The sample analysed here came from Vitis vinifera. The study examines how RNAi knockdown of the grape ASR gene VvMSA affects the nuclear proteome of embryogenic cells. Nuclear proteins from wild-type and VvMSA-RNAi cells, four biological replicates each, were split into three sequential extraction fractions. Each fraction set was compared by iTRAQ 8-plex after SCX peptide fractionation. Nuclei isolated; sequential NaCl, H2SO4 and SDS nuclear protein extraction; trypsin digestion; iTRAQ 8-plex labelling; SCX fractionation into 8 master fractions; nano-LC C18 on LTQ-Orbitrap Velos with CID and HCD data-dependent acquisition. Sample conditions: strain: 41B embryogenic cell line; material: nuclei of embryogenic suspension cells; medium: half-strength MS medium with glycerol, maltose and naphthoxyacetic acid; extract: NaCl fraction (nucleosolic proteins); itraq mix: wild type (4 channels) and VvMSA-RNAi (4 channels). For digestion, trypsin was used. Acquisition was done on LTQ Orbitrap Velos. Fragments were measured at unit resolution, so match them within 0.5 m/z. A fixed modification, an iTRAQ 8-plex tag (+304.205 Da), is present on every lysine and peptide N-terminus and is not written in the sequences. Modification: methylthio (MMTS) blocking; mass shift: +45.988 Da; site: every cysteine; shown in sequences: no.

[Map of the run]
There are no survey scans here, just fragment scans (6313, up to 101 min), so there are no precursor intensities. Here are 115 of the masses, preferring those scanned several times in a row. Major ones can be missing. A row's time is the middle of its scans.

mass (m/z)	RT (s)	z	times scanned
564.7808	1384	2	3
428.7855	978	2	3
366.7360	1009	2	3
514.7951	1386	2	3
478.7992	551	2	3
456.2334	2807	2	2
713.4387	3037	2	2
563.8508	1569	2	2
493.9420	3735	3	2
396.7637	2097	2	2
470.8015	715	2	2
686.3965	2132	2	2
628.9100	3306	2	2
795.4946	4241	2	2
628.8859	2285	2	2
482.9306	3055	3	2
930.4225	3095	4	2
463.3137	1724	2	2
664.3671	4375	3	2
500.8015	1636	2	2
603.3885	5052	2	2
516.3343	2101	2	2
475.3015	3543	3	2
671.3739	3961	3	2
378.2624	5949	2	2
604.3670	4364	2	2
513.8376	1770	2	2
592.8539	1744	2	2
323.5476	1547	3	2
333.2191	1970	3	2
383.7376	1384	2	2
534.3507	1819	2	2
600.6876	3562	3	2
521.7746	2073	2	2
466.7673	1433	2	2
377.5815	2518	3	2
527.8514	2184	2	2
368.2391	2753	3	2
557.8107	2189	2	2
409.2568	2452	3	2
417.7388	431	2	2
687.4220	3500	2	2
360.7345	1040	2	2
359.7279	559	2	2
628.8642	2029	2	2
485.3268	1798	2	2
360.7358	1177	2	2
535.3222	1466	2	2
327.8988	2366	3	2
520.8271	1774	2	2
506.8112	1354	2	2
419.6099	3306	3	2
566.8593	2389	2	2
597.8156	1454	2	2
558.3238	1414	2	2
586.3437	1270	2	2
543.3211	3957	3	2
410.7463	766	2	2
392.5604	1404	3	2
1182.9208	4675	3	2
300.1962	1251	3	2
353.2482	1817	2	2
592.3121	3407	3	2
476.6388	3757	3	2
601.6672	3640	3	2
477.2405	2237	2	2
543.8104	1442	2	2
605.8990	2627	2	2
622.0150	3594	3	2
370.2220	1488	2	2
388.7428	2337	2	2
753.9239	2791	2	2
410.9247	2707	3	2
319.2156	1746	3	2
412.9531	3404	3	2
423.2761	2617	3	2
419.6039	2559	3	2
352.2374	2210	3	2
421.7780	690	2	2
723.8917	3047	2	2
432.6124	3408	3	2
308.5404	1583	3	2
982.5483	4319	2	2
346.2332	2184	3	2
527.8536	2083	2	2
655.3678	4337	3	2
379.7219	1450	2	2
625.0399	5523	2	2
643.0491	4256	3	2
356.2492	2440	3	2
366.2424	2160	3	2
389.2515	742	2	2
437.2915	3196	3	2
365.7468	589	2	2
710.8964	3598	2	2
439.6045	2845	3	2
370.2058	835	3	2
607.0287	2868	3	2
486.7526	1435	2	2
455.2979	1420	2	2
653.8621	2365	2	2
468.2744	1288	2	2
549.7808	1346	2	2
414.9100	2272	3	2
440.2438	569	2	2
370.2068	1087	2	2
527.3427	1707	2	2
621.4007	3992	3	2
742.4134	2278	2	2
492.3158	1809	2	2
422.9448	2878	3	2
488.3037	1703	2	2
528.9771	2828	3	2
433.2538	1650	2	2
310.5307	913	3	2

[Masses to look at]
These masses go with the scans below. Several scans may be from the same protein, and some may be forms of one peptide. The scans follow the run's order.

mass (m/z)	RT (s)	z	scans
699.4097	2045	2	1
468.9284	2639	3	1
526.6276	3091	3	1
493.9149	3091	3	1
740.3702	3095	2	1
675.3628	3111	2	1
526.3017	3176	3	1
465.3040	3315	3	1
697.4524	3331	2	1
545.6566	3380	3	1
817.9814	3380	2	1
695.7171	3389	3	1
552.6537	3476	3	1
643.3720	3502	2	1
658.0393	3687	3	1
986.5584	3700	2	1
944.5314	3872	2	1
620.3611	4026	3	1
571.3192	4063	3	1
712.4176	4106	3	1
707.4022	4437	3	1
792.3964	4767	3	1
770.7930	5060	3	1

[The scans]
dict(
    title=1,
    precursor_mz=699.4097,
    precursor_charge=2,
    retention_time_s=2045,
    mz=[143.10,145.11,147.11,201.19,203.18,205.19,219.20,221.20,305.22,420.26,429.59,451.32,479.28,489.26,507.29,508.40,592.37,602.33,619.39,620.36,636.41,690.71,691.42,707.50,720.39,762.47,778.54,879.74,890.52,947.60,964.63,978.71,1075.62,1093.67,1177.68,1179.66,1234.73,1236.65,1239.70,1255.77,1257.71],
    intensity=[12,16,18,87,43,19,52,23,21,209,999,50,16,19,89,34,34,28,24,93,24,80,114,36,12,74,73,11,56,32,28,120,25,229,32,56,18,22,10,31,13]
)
Matched peaks: 451.32 -> y1 +K, 508.40 -> y2 +G, 636.41 -> y3 +Q, 707.50 -> y4 +A, 778.54 -> y5 +A, 978.71 -> y7 +SL, 420.26 -> b1 +D, 507.29 -> b2 +S, 620.36 -> b3 +L, 691.42 -> b4 +A, 762.47 -> b5 +A, 890.52 -> b6 +Q, 947.60 -> b7 +G, 619.39 -> y3-NH3, 489.26 -> b2-H2O, 602.33 -> b3-H2O, 479.28 -> a2, 592.37 -> a3
Peptide call: DSLAAQGK
Confidence in the match: near certain
Protein: 60S ribosomal protein L44 (VIT_01s0011g02080, F6HF51)

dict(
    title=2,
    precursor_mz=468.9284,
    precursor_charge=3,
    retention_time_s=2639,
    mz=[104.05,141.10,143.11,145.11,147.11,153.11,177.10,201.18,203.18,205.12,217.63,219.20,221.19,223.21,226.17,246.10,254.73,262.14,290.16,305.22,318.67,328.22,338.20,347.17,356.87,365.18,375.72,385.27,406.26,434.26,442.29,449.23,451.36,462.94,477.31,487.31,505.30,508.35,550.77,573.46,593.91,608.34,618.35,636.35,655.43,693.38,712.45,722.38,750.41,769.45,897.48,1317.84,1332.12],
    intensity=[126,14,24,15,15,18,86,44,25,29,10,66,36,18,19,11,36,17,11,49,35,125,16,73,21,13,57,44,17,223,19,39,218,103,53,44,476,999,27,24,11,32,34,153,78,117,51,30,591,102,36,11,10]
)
Matched peaks: 451.36 -> y1 +K, 508.35 -> y2 +G, 254.73 -> y2²⁺, 655.43 -> y3 +F, 328.22 -> y3²⁺, 712.45 -> y4 +G, 356.87 -> y4²⁺, 769.45 -> y5 +G, 385.27 -> y5²⁺, 434.26 -> b1 +E, 505.30 -> b2 +A, 636.35 -> b3 +M, 318.67 -> b3²⁺, 693.38 -> b4 +G, 347.17 -> b4²⁺, 750.41 -> b5 +G, 375.72 -> b5²⁺, 897.48 -> b6 +F, 449.23 -> b6²⁺, 487.31 -> b2-H2O, 618.35 -> b3-H2O, 608.34 -> a3, 462.94 -> p-H2O³⁺, 104.05 -> Imm-M
Peptide call: EAMGGFGK
Confidence in the match: near certain
Protein: Sde2 N-terminal ubiquitin domain-containing protein (VitviT2T_023770, A0ABY9DEM8)

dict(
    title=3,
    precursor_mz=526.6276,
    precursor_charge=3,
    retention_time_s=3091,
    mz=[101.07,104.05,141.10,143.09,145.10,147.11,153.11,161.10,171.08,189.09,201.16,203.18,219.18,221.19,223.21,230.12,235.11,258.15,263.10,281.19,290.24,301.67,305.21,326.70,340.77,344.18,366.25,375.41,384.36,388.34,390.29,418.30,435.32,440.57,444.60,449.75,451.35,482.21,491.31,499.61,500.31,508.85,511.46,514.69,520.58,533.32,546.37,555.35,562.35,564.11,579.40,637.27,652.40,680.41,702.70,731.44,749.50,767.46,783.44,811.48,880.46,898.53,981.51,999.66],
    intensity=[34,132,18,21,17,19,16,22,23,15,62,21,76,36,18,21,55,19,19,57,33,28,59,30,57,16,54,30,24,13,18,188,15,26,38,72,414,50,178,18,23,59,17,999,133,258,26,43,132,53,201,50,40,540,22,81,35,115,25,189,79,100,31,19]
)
Matched peaks: 451.35 -> y1 +K, 579.40 -> y2 +Q, 290.24 -> y2²⁺, 767.46 -> y4 +ST, 384.36 -> y4²⁺, 418.30 -> b1 +I, 533.32 -> b2 +N(deam), 811.48 -> b4 +FM, 500.31 -> b6²⁺ +ST, 562.35 -> y2-NH3, 749.50 -> y4-H2O, 981.51 -> b6-H2O, 491.31 -> b6-H2O²⁺, 555.35 -> b7-H2O²⁺, 652.40 -> a3, 514.69 -> y6-H2O²⁺ or y6-NH3²⁺, 680.41 -> y3 or b3, 898.53 -> y5 or b5, 520.58 -> p-H2O³⁺, 104.05 -> Imm-M
Peptide call: IN(deam)FMSTQK
Confidence in the match: very likely
Protein: NADH dehydrogenase [ubiquinone] iron-sulfur protein 4, mitochondrial (VitviT2T_010881, A0ABY9CAS1)

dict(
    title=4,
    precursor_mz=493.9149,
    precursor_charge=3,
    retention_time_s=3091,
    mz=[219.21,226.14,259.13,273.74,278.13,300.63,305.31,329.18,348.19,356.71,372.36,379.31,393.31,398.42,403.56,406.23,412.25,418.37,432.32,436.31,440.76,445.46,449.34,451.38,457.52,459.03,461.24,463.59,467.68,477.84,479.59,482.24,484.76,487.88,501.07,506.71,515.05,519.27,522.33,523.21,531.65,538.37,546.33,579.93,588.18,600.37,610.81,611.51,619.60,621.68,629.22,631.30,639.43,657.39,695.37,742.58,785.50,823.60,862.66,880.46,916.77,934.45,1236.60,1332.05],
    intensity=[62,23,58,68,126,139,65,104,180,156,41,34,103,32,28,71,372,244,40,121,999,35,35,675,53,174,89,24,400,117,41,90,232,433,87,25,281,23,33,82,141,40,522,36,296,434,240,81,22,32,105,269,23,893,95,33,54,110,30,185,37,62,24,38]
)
Matched peaks: 451.38 -> y1 +K, 226.14 -> y1²⁺, 600.37 -> y2 +C, 300.63 -> y2²⁺, 657.39 -> y3 +G, 329.18 -> y3²⁺, 785.50 -> y4 +Q, 393.31 -> y4²⁺, 934.45 -> y5 +C, 467.68 -> y5²⁺, 531.65 -> y6²⁺ +Q, 418.37 -> b1 +L, 546.33 -> b2 +Q, 695.37 -> b3 +C, 348.19 -> b3²⁺, 823.60 -> b4 +Q, 412.25 -> b4²⁺, 880.46 -> b5 +G, 440.76 -> b5²⁺, 639.43 -> y3-H2O, 487.88 -> p-H2O³⁺
Peptide call: LQCQGCK
Confidence in the match: near certain
Protein: 60S ribosomal protein L44 (VIT_01s0011g02080, F6HF51)

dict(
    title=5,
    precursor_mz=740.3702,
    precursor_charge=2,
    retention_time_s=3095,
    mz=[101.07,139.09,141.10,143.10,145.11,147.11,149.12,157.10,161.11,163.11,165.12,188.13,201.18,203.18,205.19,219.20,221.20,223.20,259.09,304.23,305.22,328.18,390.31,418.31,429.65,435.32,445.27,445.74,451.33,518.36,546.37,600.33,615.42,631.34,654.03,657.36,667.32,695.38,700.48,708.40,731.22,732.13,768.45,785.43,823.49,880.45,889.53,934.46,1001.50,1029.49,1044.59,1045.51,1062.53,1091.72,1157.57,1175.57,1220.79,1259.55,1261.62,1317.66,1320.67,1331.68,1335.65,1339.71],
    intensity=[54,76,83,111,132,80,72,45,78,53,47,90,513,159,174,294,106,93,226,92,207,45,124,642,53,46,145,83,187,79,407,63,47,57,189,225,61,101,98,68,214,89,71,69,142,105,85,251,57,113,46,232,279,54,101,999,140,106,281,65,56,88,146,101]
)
Same neutral mass as scan 4, in a different charge state and at about the same time. Shared peaks include that scan's b3, b4, b5, y1, y2, y3, y4 and y5.
Matched peaks: 451.33 -> y1 +K, 600.33 -> y2 +C, 657.36 -> y3 +G, 785.43 -> y4 +Q, 934.46 -> y5 +C, 1062.53 -> y6 +Q, 418.31 -> b1 +L, 546.37 -> b2 +Q, 695.38 -> b3 +C, 823.49 -> b4 +Q, 880.45 -> b5 +G, 1029.49 -> b6 +C, 768.45 -> y4-NH3, 1045.51 -> y6-NH3, 390.31 -> a1, 518.36 -> a2, 667.32 -> a3, 1001.50 -> a6, 731.22 -> p-H2O²⁺
Peptide call: LQCQGCK
Confidence in the match: near certain
Protein: 60S ribosomal protein L44 (VIT_01s0011g02080, F6HF51)

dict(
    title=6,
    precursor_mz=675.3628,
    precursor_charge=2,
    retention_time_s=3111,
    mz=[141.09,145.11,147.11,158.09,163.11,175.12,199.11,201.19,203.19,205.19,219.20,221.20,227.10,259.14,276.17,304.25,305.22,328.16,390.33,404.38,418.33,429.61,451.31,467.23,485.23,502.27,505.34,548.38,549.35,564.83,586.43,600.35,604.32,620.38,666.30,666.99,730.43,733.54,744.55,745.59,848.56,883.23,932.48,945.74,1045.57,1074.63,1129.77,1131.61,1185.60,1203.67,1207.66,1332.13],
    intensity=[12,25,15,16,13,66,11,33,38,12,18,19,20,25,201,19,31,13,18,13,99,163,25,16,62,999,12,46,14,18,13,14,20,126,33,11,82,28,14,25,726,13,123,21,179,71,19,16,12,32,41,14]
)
Matched peaks: 175.12 -> y1 +R, 276.17 -> y2 +T, 502.27 -> y4 +PE, 730.43 -> y6 +LD, 932.48 -> y8 +SD, 418.33 -> b1 +L, 620.38 -> b3 +SD, 733.54 -> b4 +L, 848.56 -> b5 +D, 945.74 -> b6 +P, 1074.63 -> b7 +E, 259.14 -> y2-NH3, 485.23 -> y4-NH3, 666.30 -> p-H2O²⁺
Peptide call: LSDLDPETR
Confidence in the match: near certain
Protein: CS domain-containing protein (VitviT2T_025432, A0ABY9DLP6)

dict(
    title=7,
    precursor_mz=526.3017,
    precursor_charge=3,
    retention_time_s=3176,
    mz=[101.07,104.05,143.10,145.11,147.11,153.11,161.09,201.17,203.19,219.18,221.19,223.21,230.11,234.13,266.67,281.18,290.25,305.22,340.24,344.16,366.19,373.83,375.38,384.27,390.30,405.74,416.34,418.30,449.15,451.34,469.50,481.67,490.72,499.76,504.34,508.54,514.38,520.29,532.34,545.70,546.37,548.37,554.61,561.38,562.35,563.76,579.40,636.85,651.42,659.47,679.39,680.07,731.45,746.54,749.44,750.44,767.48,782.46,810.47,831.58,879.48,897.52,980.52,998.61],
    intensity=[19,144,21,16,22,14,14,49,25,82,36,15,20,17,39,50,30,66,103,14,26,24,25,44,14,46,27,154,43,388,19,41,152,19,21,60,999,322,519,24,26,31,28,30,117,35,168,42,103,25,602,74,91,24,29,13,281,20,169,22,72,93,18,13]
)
Relative to scan 3, the neutral mass is about 0.98 Da lighter. Recurring here: scan 3's b1, y1, y2, y2²⁺, y4 and y4²⁺.
Matched peaks: 451.34 -> y1 +K, 579.40 -> y2 +Q, 290.25 -> y2²⁺, 767.48 -> y4 +ST, 384.27 -> y4²⁺, 418.30 -> b1 +I, 532.34 -> b2 +N, 679.39 -> b3 +F, 340.24 -> b3²⁺, 810.47 -> b4 +M, 405.74 -> b4²⁺, 897.52 -> b5 +S, 998.61 -> b6 +T, 563.76 -> b7²⁺ +Q, 561.38 -> y2-H2O, 562.35 -> y2-NH3, 749.44 -> y4-H2O, 879.48 -> b5-H2O, 490.72 -> b6-H2O²⁺, 504.34 -> a2, 651.42 -> a3, 514.38 -> b2-H2O or y6-H2O²⁺, 520.29 -> p-H2O³⁺, 104.05 -> Imm-M, 750.44 -> y4-H2O 13C
Peptide call: INFMSTQK
Confidence in the match: near certain
Protein: NADH dehydrogenase [ubiquinone] iron-sulfur protein 4, mitochondrial (VitviT2T_010881, A0ABY9CAS1)

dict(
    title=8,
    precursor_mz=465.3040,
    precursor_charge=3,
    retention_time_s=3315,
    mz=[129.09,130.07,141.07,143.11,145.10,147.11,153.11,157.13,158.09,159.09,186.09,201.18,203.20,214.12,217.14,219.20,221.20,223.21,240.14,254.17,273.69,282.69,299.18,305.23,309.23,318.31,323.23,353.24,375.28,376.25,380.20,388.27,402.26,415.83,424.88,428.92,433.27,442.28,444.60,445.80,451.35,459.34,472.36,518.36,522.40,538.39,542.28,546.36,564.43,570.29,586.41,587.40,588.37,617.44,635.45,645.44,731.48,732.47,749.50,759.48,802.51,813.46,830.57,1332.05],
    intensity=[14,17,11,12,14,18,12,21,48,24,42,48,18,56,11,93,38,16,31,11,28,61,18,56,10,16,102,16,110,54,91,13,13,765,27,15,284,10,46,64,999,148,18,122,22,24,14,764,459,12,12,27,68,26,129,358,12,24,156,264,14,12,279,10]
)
Matched peaks: 451.35 -> y1 +K, 564.43 -> y2 +L, 282.69 -> y2²⁺, 635.45 -> y3 +A, 749.50 -> y4 +N, 375.28 -> y4²⁺, 424.88 -> y5²⁺ +V, 433.27 -> b2 +AG, 546.36 -> b3 +L, 645.44 -> b4 +V, 323.23 -> b4²⁺, 759.48 -> b5 +N, 380.20 -> b5²⁺, 830.57 -> b6 +A, 415.83 -> b6²⁺, 617.44 -> y3-H2O, 732.47 -> y4-NH3, 518.36 -> a3, 459.34 -> p-H2O³⁺
Peptide call: AGLVNALK
Confidence in the match: near certain
Protein: Nucleosome assembly protein 12 (NAP1:2_0, A0A438EW22)

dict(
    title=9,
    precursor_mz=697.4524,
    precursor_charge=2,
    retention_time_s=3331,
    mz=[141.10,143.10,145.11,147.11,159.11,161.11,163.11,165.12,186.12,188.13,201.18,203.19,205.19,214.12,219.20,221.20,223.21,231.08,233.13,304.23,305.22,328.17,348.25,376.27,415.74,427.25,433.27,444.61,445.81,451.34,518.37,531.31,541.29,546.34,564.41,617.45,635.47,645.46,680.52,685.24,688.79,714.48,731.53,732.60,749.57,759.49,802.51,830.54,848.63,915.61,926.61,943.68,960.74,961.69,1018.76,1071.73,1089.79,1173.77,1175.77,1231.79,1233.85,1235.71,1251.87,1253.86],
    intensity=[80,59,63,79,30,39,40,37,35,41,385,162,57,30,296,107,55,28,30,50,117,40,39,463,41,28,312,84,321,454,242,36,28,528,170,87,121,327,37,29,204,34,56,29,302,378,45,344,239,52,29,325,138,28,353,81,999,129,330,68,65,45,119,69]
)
The same neutral mass as scan 8, at another charge and at about the same time. Shared peaks include that scan's b3, b4, b5, b6, y1, y2, y3 and y4.
Matched peaks: 451.34 -> y1 +K, 564.41 -> y2 +L, 635.47 -> y3 +A, 749.57 -> y4 +N, 848.63 -> y5 +V, 1018.76 -> y7 +GL, 376.27 -> b1 +A, 433.27 -> b2 +G, 546.34 -> b3 +L, 645.46 -> b4 +V, 759.49 -> b5 +N, 830.54 -> b6 +A, 943.68 -> b7 +L, 926.61 -> b7-NH3, 348.25 -> a1, 518.37 -> a3, 802.51 -> a6, 915.61 -> a7, 617.45 -> y3-H2O or a4, 688.79 -> p-H2O²⁺
Peptide call: AGLVNALK
Confidence in the match: near certain
Protein: Nucleosome assembly protein 12 (NAP1:2_0, A0A438EW22)

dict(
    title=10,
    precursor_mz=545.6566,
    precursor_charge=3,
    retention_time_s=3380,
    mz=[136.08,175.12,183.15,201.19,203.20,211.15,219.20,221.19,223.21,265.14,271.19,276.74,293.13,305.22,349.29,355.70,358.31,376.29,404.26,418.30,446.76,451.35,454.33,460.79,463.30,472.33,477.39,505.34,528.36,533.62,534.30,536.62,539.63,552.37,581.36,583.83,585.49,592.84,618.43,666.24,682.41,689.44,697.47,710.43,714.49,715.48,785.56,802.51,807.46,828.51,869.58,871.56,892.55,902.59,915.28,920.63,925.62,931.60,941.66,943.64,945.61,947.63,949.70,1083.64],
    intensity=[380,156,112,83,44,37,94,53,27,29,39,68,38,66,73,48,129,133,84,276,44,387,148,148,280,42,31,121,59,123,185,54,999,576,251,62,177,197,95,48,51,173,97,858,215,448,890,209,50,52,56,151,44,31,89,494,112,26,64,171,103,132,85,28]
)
Matched peaks: 451.35 -> y1 +K, 552.37 -> y2 +T, 276.74 -> y2²⁺, 715.48 -> y3 +Y, 358.31 -> y3²⁺, 828.51 -> y4 +L, 925.62 -> y5 +P, 463.30 -> y5²⁺, 418.30 -> b1 +L, 581.36 -> b2 +Y, 710.43 -> b3 +E, 807.46 -> b4 +P, 404.26 -> b4²⁺, 920.63 -> b5 +L, 460.79 -> b5²⁺, 1083.64 -> b6 +Y, 592.84 -> b7²⁺ +T, 697.47 -> y3-H2O, 454.33 -> y5-H2O²⁺, 902.59 -> b5-H2O, 583.83 -> b7-H2O²⁺, 682.41 -> a3, 539.63 -> p-H2O³⁺, 136.08 -> Imm-Y
Peptide call: LYEPLYTK
Confidence in the match: near certain
Protein: Nucleosome assembly protein 12 (NAP1:2_0, A0A438EW22)

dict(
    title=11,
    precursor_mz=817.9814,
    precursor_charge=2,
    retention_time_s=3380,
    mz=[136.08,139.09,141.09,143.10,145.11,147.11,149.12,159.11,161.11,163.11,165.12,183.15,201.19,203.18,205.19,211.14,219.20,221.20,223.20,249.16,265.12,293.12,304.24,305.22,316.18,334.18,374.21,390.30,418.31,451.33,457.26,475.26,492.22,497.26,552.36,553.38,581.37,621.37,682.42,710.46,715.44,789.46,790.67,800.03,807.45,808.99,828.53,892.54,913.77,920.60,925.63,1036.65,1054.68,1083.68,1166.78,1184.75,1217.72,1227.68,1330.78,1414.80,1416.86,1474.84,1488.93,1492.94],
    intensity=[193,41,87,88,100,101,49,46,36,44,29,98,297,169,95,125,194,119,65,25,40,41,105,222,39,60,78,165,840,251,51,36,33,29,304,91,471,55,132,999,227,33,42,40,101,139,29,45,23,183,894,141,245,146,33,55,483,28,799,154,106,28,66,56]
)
The same neutral mass as scan 10, at another charge and at about the same time. Recurring here: that scan's b4, b5, b6, y1, y2, y3, y4 and y5.
Matched peaks: 451.33 -> y1 +K, 552.36 -> y2 +T, 715.44 -> y3 +Y, 828.53 -> y4 +L, 925.63 -> y5 +P, 1054.68 -> y6 +E, 1217.72 -> y7 +Y, 418.31 -> b1 +L, 581.37 -> b2 +Y, 710.46 -> b3 +E, 807.45 -> b4 +P, 920.60 -> b5 +L, 1083.68 -> b6 +Y, 1184.75 -> b7 +T, 1036.65 -> y6-H2O, 789.46 -> b4-H2O, 1166.78 -> b7-H2O, 390.30 -> a1, 682.42 -> a3, 892.54 -> a5, 808.99 -> p-H2O²⁺, 136.08 -> Imm-Y
Peptide call: LYEPLYTK
Confidence in the match: near certain
Protein: Nucleosome assembly protein 12 (NAP1:2_0, A0A438EW22)

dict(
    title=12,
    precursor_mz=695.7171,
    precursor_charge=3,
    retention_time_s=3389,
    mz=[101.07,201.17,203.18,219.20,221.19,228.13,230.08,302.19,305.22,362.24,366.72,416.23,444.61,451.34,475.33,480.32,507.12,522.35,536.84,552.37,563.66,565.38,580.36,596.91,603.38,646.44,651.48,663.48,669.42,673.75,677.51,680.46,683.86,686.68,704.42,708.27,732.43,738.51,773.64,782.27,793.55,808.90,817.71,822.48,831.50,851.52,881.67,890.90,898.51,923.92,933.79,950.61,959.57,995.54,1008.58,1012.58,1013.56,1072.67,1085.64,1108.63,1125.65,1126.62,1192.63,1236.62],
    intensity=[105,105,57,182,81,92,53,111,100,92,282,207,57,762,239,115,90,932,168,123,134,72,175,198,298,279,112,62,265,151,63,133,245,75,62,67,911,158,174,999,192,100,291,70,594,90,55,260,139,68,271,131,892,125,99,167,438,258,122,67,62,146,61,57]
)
Matched peaks: 451.34 -> y1 +K, 522.35 -> y2 +A, 669.42 -> y3 +F, 898.51 -> y5 +DN, 1013.56 -> y6 +N(deam), 1126.62 -> y7 +I, 677.51 -> y9²⁺ +VQ, 362.24 -> b1 +G, 475.33 -> b2 +L, 603.38 -> b3 +Q, 302.19 -> b3²⁺, 732.43 -> b4 +E, 366.72 -> b4²⁺, 831.50 -> b5 +V, 416.23 -> b5²⁺, 959.57 -> b6 +Q, 480.32 -> b6²⁺, 1072.67 -> b7 +I, 536.84 -> b7²⁺, 782.27 -> b11²⁺, 995.54 -> y6-H2O, 1108.63 -> y7-H2O, 1236.62 -> y8-H2O, 773.64 -> b11-H2O²⁺, 808.90 -> b12-H2O²⁺, 704.42 -> a4
Peptide call: GLQEVQIN(deam)DNFAK
Confidence in the match: likely
Also possible: GLQEVQINDNFAK with an M+1 precursor (long shot); GLQEVQINDN(deam)FAK (long shot)
Protein: SKI-interacting protein SKIP SNW domain-containing protein (VitviT2T_016473, A0ABY9CQP0)

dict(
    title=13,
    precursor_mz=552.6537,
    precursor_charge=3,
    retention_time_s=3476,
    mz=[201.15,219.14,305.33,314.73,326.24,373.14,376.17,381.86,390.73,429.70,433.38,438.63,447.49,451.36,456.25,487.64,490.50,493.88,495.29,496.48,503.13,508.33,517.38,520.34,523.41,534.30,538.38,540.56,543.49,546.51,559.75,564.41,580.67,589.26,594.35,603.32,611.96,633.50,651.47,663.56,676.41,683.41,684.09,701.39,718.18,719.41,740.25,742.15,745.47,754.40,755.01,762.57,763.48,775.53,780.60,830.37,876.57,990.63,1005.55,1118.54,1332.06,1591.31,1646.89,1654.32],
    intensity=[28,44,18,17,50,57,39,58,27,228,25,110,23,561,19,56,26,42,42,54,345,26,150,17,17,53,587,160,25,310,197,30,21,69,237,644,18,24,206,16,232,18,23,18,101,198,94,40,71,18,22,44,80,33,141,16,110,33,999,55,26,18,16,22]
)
Matched peaks: 451.36 -> y1 +K, 538.38 -> y2 +S, 651.47 -> y3 +L, 326.24 -> y3²⁺, 780.60 -> y4 +E, 390.73 -> y4²⁺, 447.49 -> y5²⁺ +I, 376.17 -> b1 +A, 676.41 -> b4 +GGW, 763.48 -> b5 +S, 876.57 -> b6 +I, 1005.55 -> b7 +E, 503.13 -> b7²⁺, 1118.54 -> b8 +L, 559.75 -> b8²⁺, 603.32 -> b9²⁺ +S, 633.50 -> y3-H2O, 762.57 -> y4-H2O, 745.47 -> b5-H2O, 373.14 -> b5-H2O²⁺, 429.70 -> b6-H2O²⁺, 594.35 -> b9-H2O²⁺, 438.63 -> b6²⁺ or y5-H2O²⁺, 546.51 -> p-H2O³⁺
Peptide call: AGGWSIELSK
Confidence in the match: near certain
Protein: MAT1 centre domain-containing protein (VitviT2T_016936, A0ABY9CV39)

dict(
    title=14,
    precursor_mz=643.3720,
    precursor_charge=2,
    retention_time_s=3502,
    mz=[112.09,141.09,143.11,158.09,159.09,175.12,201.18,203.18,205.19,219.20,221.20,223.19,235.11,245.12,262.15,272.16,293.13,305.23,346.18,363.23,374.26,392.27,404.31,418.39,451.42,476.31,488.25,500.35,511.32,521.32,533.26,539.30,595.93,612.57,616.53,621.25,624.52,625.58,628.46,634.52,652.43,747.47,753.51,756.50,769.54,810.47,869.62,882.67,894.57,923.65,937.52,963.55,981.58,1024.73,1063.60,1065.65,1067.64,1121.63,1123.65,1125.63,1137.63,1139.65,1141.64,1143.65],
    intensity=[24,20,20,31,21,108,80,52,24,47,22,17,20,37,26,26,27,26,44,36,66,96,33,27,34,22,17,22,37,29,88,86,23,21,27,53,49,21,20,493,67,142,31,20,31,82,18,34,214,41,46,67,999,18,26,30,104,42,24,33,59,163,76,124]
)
Matched peaks: 175.12 -> y1 +R, 262.15 -> y2 +S, 363.23 -> y3 +T, 476.31 -> y4 +L, 533.26 -> y5 +G, 747.47 -> y7 +LT, 374.26 -> y7²⁺, 894.57 -> y8 +F, 392.27 -> b1 +S, 539.30 -> b2 +F, 652.43 -> b3 +L, 753.51 -> b4 +T, 810.47 -> b5 +G, 923.65 -> b6 +L, 1024.73 -> b7 +T, 158.09 -> y1-NH3, 245.12 -> y2-NH3, 346.18 -> y3-NH3, 521.32 -> b2-H2O, 511.32 -> a2, 624.52 -> a3
Peptide call: SFLTGLTSR
Confidence in the match: near certain
Protein: Putative splicing factor 3A subunit 1 (VvCHDp001324_1, A0A438FZ57)

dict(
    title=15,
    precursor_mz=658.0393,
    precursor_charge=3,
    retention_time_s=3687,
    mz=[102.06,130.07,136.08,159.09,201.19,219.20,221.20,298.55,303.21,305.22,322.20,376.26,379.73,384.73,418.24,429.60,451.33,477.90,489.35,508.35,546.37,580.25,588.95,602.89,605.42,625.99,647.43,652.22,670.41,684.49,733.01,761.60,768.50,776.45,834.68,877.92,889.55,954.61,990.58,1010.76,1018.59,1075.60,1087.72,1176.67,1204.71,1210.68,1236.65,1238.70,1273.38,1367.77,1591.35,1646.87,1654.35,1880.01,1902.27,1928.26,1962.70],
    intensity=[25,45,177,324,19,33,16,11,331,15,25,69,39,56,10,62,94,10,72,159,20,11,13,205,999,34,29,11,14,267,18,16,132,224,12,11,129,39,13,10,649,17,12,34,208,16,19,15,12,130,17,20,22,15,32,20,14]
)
Matched peaks: 451.33 -> y1 +K, 508.35 -> y2 +G, 605.42 -> y3 +P, 303.21 -> y3²⁺, 768.50 -> y4 +Y, 384.73 -> y4²⁺, 954.61 -> y5 +W, 376.26 -> b1 +A, 489.35 -> b2 +I, 546.37 -> b3 +G, 647.43 -> b4 +T, 776.45 -> b5 +E, 889.55 -> b6 +I, 1018.59 -> b7 +E, 1204.71 -> b8 +W, 602.89 -> b8²⁺, 1367.77 -> b9 +Y, 684.49 -> b9²⁺, 1176.67 -> a8, 136.08 -> Imm-Y, 159.09 -> Imm-W
Peptide call: AIGTEIEWYPGK
Confidence in the match: near certain
Protein: Nucleosome assembly protein 12 (NAP1:2_0, A0A438EW22)

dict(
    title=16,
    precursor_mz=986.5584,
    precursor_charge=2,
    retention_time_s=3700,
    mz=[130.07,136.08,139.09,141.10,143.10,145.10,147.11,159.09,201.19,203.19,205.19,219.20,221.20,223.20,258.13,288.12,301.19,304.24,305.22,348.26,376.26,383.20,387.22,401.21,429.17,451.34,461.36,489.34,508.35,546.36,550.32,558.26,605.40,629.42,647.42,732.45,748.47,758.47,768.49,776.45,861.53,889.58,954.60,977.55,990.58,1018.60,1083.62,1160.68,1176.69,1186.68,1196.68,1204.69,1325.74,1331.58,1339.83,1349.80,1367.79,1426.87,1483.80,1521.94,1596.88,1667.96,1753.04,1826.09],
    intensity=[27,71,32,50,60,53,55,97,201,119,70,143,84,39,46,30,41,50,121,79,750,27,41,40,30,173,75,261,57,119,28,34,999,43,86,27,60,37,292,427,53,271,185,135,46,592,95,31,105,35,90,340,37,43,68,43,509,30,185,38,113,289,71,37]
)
Same neutral mass as scan 15, at another charge and at about the same time. Recurring here: that scan's b7, b8, b9, y1, y2, y3, y4 and y5.
Matched peaks: 451.34 -> y1 +K, 508.35 -> y2 +G, 605.40 -> y3 +P, 768.49 -> y4 +Y, 954.60 -> y5 +W, 1083.62 -> y6 +E, 1196.68 -> y7 +I, 1325.74 -> y8 +E, 1426.87 -> y9 +T, 1483.80 -> y10 +G, 1596.88 -> y11 +I, 376.26 -> b1 +A, 489.34 -> b2 +I, 546.36 -> b3 +G, 647.42 -> b4 +T, 776.45 -> b5 +E, 889.58 -> b6 +I, 1018.60 -> b7 +E, 1204.69 -> b8 +W, 1367.79 -> b9 +Y, 1521.94 -> b11 +PG, 629.42 -> b4-H2O, 758.47 -> b5-H2O, 1186.68 -> b8-H2O, 1349.80 -> b9-H2O, 348.26 -> a1, 461.36 -> a2, 748.47 -> a5, 861.53 -> a6, 990.58 -> a7, 1176.69 -> a8, 1339.83 -> a9, 977.55 -> p-H2O²⁺, 136.08 -> Imm-Y, 159.09 -> Imm-W
Peptide call: AIGTEIEWYPGK
Confidence in the match: very likely
Protein: Nucleosome assembly protein 12 (NAP1:2_0, A0A438EW22)

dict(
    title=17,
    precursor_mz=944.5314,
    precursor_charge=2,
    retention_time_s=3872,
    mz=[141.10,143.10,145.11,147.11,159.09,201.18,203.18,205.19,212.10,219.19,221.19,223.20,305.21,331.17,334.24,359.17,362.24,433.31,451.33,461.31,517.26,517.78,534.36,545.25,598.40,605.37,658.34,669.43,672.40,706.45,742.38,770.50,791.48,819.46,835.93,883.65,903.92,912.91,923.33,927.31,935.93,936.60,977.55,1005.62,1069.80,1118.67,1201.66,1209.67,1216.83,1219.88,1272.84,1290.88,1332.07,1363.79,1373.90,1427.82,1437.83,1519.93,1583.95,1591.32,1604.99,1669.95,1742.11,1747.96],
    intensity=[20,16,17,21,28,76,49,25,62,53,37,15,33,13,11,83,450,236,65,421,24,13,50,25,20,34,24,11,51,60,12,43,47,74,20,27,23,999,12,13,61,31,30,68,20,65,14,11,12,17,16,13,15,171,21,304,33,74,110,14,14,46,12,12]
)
Matched peaks: 451.33 -> y1 +K, 598.40 -> y2 +M(ox), 669.43 -> y3 +A, 770.50 -> y4 +T, 883.65 -> y5 +L, 1427.82 -> y9, 362.24 -> b1 +G, 461.31 -> b2 +V, 672.40 -> b4 +PN, 819.46 -> b5 +F, 1005.62 -> b6 +W, 1118.67 -> b7 +L, 1437.83 -> b10 +TAM(ox), 1201.66 -> b8-H2O, 334.24 -> a1, 791.48 -> a5, 977.55 -> a6, 433.31 -> a2 or y1-H2O, 159.09 -> Imm-W
Peptide call: GVPNFWLTAM(ox)K
Confidence in the match: near certain
Protein: Nucleosome assembly protein 12 (NAP1:2_0, A0A438EW22)

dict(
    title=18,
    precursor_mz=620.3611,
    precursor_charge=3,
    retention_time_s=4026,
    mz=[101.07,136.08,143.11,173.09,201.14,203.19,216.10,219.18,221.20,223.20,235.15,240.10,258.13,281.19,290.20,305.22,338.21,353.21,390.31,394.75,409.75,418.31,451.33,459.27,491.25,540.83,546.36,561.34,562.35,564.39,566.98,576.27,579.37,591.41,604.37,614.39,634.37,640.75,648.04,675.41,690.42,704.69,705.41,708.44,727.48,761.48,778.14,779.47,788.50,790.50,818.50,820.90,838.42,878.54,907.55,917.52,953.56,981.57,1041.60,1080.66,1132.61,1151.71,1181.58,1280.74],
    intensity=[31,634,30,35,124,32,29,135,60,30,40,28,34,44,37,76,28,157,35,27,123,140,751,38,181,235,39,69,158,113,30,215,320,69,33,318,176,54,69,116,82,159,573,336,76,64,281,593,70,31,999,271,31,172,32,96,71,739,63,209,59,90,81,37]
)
Matched peaks: 451.33 -> y1 +K, 579.37 -> y2 +Q, 290.20 -> y2²⁺, 708.44 -> y3 +E, 779.47 -> y4 +A, 878.54 -> y5 +V, 1041.60 -> y6 +Y, 418.31 -> b1 +L, 634.37 -> b3 +SE, 705.41 -> b4 +A, 353.21 -> b4²⁺, 818.50 -> b5 +L, 409.75 -> b5²⁺, 981.57 -> b6 +Y, 491.25 -> b6²⁺, 1080.66 -> b7 +V, 540.83 -> b7²⁺, 1151.71 -> b8 +A, 576.27 -> b8²⁺, 1280.74 -> b9 +E, 704.69 -> b10²⁺ +Q, 561.34 -> y2-H2O, 562.35 -> y2-NH3, 690.42 -> y3-H2O, 761.48 -> y4-H2O, 604.37 -> y8-H2O²⁺, 614.39 -> p-H2O³⁺, 136.08 -> Imm-Y
Peptide call: LSEALYVAEQK
Confidence in the match: near certain
Protein: SKI-interacting protein SKIP SNW domain-containing protein (VitviT2T_016473, A0ABY9CQP0)

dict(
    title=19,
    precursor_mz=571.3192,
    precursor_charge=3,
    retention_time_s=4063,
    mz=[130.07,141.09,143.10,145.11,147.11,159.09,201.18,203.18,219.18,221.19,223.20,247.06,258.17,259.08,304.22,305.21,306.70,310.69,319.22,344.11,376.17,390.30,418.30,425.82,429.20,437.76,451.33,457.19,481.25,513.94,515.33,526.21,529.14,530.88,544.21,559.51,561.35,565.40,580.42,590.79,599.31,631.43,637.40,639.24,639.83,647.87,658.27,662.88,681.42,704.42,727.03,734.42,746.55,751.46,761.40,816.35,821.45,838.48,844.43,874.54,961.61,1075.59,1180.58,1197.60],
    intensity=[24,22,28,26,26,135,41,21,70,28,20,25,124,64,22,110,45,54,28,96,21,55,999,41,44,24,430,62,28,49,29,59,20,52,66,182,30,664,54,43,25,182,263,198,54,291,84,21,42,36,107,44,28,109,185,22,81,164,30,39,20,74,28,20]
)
Matched peaks: 451.33 -> y1 +K, 637.40 -> y2 +W, 319.22 -> y2²⁺, 751.46 -> y3 +N, 838.48 -> y4 +S, 1197.60 -> y7 +PCI, 599.31 -> y7²⁺, 647.87 -> y8²⁺ +P, 418.30 -> b1 +I, 515.33 -> b2 +P, 258.17 -> b2²⁺, 761.40 -> b4 +PC, 874.54 -> b5 +I, 437.76 -> b5²⁺, 961.61 -> b6 +S, 481.25 -> b6²⁺, 1075.59 -> b7 +N, 631.43 -> b8²⁺ +W, 734.42 -> y3-NH3, 821.45 -> y4-NH3, 1180.58 -> y7-NH3, 390.30 -> a1, 639.24 -> y8-NH3²⁺ or y8-H2O²⁺, 565.40 -> p-H2O³⁺, 159.09 -> Imm-W
Peptide call: IPPCISNWK
Confidence in the match: near certain
Protein: SKI-interacting protein SKIP SNW domain-containing protein (VitviT2T_016473, A0ABY9CQP0)

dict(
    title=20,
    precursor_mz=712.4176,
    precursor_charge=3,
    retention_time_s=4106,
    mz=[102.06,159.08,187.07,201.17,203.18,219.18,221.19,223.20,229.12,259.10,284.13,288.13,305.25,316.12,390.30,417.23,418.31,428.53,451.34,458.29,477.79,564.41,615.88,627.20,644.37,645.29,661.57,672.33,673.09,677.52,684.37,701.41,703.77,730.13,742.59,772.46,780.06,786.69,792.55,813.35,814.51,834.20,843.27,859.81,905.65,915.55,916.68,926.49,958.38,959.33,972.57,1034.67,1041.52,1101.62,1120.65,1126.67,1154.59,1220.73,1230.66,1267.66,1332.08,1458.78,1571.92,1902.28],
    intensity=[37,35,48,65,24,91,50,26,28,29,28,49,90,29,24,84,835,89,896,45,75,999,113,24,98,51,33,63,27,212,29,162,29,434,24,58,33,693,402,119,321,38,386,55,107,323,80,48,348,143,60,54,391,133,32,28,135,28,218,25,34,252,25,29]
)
Matched peaks: 451.34 -> y1 +K, 564.41 -> y2 +I, 677.52 -> y3 +I, 792.55 -> y4 +D, 905.65 -> y5 +L, 1034.67 -> y6 +E, 1220.73 -> y8 +GE, 661.57 -> y9²⁺ +T, 859.81 -> y13²⁺, 418.31 -> b1 +L, 644.37 -> b3 +PE, 701.41 -> b4 +G, 814.51 -> b5 +I, 915.55 -> b6 +T, 458.29 -> b6²⁺, 972.57 -> b7 +G, 1101.62 -> b8 +E, 1230.66 -> b9 +E, 615.88 -> b9²⁺, 672.33 -> b10²⁺ +L, 1458.78 -> b11 +D, 730.13 -> b11²⁺, 1571.92 -> b12 +I, 786.69 -> b12²⁺, 843.27 -> b13²⁺ +I, 477.79 -> b7-H2O²⁺, 834.20 -> b13-H2O²⁺, 390.30 -> a1, 645.29 -> b3 13C, 916.68 -> b6 13C
Peptide call: LPEGITGEELDIIK
Confidence in the match: near certain
Protein: Putative splicing factor 3A subunit 1 (VvCHDp001324_1, A0A438FZ57)

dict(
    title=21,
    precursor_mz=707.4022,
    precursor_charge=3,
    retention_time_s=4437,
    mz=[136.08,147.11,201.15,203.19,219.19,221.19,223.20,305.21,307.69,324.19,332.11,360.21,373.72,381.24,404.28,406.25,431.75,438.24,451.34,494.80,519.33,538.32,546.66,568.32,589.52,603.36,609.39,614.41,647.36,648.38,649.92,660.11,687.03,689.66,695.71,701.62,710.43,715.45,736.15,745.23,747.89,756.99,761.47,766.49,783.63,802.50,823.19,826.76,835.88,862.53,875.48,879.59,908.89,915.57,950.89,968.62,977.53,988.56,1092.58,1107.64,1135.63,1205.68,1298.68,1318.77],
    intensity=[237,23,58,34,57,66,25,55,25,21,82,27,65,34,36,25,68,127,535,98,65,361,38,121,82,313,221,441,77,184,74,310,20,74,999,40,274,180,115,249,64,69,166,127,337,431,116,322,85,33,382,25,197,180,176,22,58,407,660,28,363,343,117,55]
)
Matched peaks: 451.34 -> y1 +K, 614.41 -> y2 +Y, 307.69 -> y2²⁺, 715.45 -> y3 +T, 802.50 -> y4 +S, 915.57 -> y5 +L, 406.25 -> b1 +T, 519.33 -> b2 +L, 648.38 -> b3 +E, 761.47 -> b4 +I, 862.53 -> b5 +T, 977.53 -> b6 +D, 1092.58 -> b7 +D, 1205.68 -> b8 +I, 603.36 -> b8²⁺, 1318.77 -> b9 +L, 660.11 -> b9²⁺, 835.88 -> b12²⁺ +STY, 745.23 -> b11-H2O²⁺, 826.76 -> b12-H2O²⁺, 701.62 -> p-H2O³⁺, 136.08 -> Imm-Y
Peptide call: TLEITDDILSTYK
Confidence in the match: near certain
Protein: Pyrophosphate--fructose 6-phosphate 1-phosphotransferase subunit alpha (PFP-ALPHA_0, A0A438K3T0)

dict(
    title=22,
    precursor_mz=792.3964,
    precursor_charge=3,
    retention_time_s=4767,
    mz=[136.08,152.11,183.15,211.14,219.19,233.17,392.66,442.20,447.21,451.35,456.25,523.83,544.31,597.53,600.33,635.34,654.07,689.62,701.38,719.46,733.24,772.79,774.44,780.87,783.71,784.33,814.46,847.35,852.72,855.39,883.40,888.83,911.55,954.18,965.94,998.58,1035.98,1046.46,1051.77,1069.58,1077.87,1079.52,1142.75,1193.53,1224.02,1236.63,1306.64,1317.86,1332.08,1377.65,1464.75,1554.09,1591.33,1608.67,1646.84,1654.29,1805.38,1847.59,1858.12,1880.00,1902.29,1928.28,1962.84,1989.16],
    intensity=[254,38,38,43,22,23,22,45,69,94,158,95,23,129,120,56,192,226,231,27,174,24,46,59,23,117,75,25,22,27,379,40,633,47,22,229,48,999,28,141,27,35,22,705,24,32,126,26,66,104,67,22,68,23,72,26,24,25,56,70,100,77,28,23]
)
Matched peaks: 451.35 -> y1 +K, 600.33 -> y2 +C, 701.38 -> y3 +T, 814.46 -> y4 +L, 911.55 -> y5 +P, 456.25 -> y5²⁺, 998.58 -> y6 +S, 1069.58 -> y7 +A, 635.34 -> b3 +NTD, 784.33 -> b4 +C, 883.40 -> b5 +V, 442.20 -> b5²⁺, 1046.46 -> b6 +Y, 523.83 -> b6²⁺, 1193.53 -> b7 +F, 597.53 -> b7²⁺, 1306.64 -> b8 +L, 654.07 -> b8²⁺, 1377.65 -> b9 +A, 689.62 -> b9²⁺, 1464.75 -> b10 +S, 733.24 -> b10²⁺, 954.18 -> b14-H2O²⁺, 855.39 -> a5, 136.08 -> Imm-Y
Peptide call: NTDCVYFLASPLTCK
Confidence in the match: near certain
Protein: C3H1-type domain-containing protein (VitviT2T_001301, A0ABY9BFA3)

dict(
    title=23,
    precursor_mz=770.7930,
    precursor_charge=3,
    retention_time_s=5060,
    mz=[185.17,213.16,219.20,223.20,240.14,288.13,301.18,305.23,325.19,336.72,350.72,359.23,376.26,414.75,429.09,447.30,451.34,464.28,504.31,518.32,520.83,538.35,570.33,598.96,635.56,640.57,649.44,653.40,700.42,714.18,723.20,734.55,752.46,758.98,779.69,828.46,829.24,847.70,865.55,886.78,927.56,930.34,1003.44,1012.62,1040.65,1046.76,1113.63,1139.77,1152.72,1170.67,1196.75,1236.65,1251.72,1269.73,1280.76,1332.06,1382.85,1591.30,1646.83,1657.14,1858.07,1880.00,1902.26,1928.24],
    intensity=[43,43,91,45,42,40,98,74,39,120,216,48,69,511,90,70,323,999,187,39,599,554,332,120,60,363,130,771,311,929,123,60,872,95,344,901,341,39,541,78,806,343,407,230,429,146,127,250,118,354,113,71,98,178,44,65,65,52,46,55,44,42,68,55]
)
Matched peaks: 451.34 -> y1 +K, 538.35 -> y2 +S, 653.40 -> y3 +D, 752.46 -> y4 +V, 865.55 -> y5 +L, 1012.62 -> y6 +F, 1113.63 -> y7 +T, 1170.67 -> y8 +G, 1269.73 -> y9 +V, 635.56 -> y9²⁺, 1382.85 -> y10 +I, 376.26 -> b1 +A, 447.30 -> b2 +A, 504.31 -> b3 +G, 301.18 -> b4²⁺ +P, 700.42 -> b5 +V, 350.72 -> b5²⁺, 828.46 -> b6 +Q, 414.75 -> b6²⁺, 927.56 -> b7 +V, 464.28 -> b7²⁺, 1040.65 -> b8 +I, 520.83 -> b8²⁺, 1139.77 -> b9 +V, 570.33 -> b9²⁺, 1196.75 -> b10 +G, 598.96 -> b10²⁺, 649.44 -> b11²⁺ +T, 723.20 -> b12²⁺ +F, 779.69 -> b13²⁺ +L, 1657.14 -> b14 +V, 886.78 -> b15²⁺ +D, 930.34 -> b16²⁺ +S, 734.55 -> y4-H2O, 1152.72 -> y8-H2O, 1251.72 -> y9-H2O, 1280.76 -> b11-NH3, 640.57 -> b11-H2O²⁺, 714.18 -> b12-H2O²⁺
Peptide call: AAGPVQVIVGTFLVDSK with an M+1 precursor
Confidence in the match: near certain
Protein: AT-hook motif nuclear-localized protein (VitviT2T_021379, A0ABY9D8V9)

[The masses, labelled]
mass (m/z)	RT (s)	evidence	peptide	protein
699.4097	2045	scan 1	DSLAAQGK	60S ribosomal protein L44 (F6HF51)
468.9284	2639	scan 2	EAMGGFGK	Sde2 N-terminal ubiquitin domain-containing protein (A0ABY9DEM8)
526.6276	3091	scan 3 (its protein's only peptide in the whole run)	IN(deam)FMSTQK	NADH dehydrogenase [ubiquinone] iron-sulfur protein 4, mitochondrial (A0ABY9CAS1) (rests on one peptide)
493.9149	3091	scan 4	LQCQGCK	60S ribosomal protein L44 (F6HF51)
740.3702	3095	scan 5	LQCQGCK	60S ribosomal protein L44 (F6HF51)
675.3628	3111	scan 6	LSDLDPETR	CS domain-containing protein (A0ABY9DLP6)
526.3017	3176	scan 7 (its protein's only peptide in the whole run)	INFMSTQK	NADH dehydrogenase [ubiquinone] iron-sulfur protein 4, mitochondrial (A0ABY9CAS1) (rests on one peptide)
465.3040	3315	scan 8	AGLVNALK	Nucleosome assembly protein 12 (A0A438EW22)
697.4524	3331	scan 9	AGLVNALK	Nucleosome assembly protein 12 (A0A438EW22)
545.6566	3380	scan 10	LYEPLYTK	Nucleosome assembly protein 12 (A0A438EW22)
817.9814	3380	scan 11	LYEPLYTK	Nucleosome assembly protein 12 (A0A438EW22)
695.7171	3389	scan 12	GLQEVQIN(deam)DNFAK (modification uncertain)	SKI-interacting protein SKIP SNW domain-containing protein (A0ABY9CQP0)
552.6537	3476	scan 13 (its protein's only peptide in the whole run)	AGGWSIELSK	MAT1 centre domain-containing protein (A0ABY9CV39) (rests on one peptide)
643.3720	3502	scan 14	SFLTGLTSR	Putative splicing factor 3A subunit 1 (A0A438FZ57)
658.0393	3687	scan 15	AIGTEIEWYPGK	Nucleosome assembly protein 12 (A0A438EW22)
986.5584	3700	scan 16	AIGTEIEWYPGK	Nucleosome assembly protein 12 (A0A438EW22)
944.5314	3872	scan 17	GVPNFWLTAM(ox)K	Nucleosome assembly protein 12 (A0A438EW22)
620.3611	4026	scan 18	LSEALYVAEQK	SKI-interacting protein SKIP SNW domain-containing protein (A0ABY9CQP0)
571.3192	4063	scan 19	IPPCISNWK	SKI-interacting protein SKIP SNW domain-containing protein (A0ABY9CQP0)
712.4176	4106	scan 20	LPEGITGEELDIIK	Putative splicing factor 3A subunit 1 (A0A438FZ57)
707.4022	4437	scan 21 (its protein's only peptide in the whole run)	TLEITDDILSTYK	Pyrophosphate--fructose 6-phosphate 1-phosphotransferase subunit alpha (A0A438K3T0) (rests on one peptide)
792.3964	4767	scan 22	NTDCVYFLASPLTCK	C3H1-type domain-containing protein (A0ABY9BFA3)
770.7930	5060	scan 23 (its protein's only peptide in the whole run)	AAGPVQVIVGTFLVDSK with an M+1 precursor	AT-hook motif nuclear-localized protein (A0ABY9D8V9) (rests on one peptide)

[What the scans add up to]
- Scans 1, 4 and 5: 2 peptides of 60S ribosomal protein L44 (VIT_01s0011g02080, F6HF51). These scans cover residues 280-287 and 319-325 of its 352 residues.
- Scans 8, 9, 10, 11, 15, 16 and 17: 4 peptides of Nucleosome assembly protein 12 (NAP1:2_0, A0A438EW22). These scans cover residues 89-96, 152-159, 191-201 and 269-280 of its 497 residues.
- Scans 12, 18 and 19: 3 peptides of SKI-interacting protein SKIP SNW domain-containing protein (VitviT2T_016473, A0ABY9CQP0). These scans cover residues 254-262 and 281-304 of its 602 residues.
- Scans 14 and 20: 2 peptides of Putative splicing factor 3A subunit 1 (VvCHDp001324_1, A0A438FZ57). These scans cover residues 183-196 and 208-216 of its 963 residues.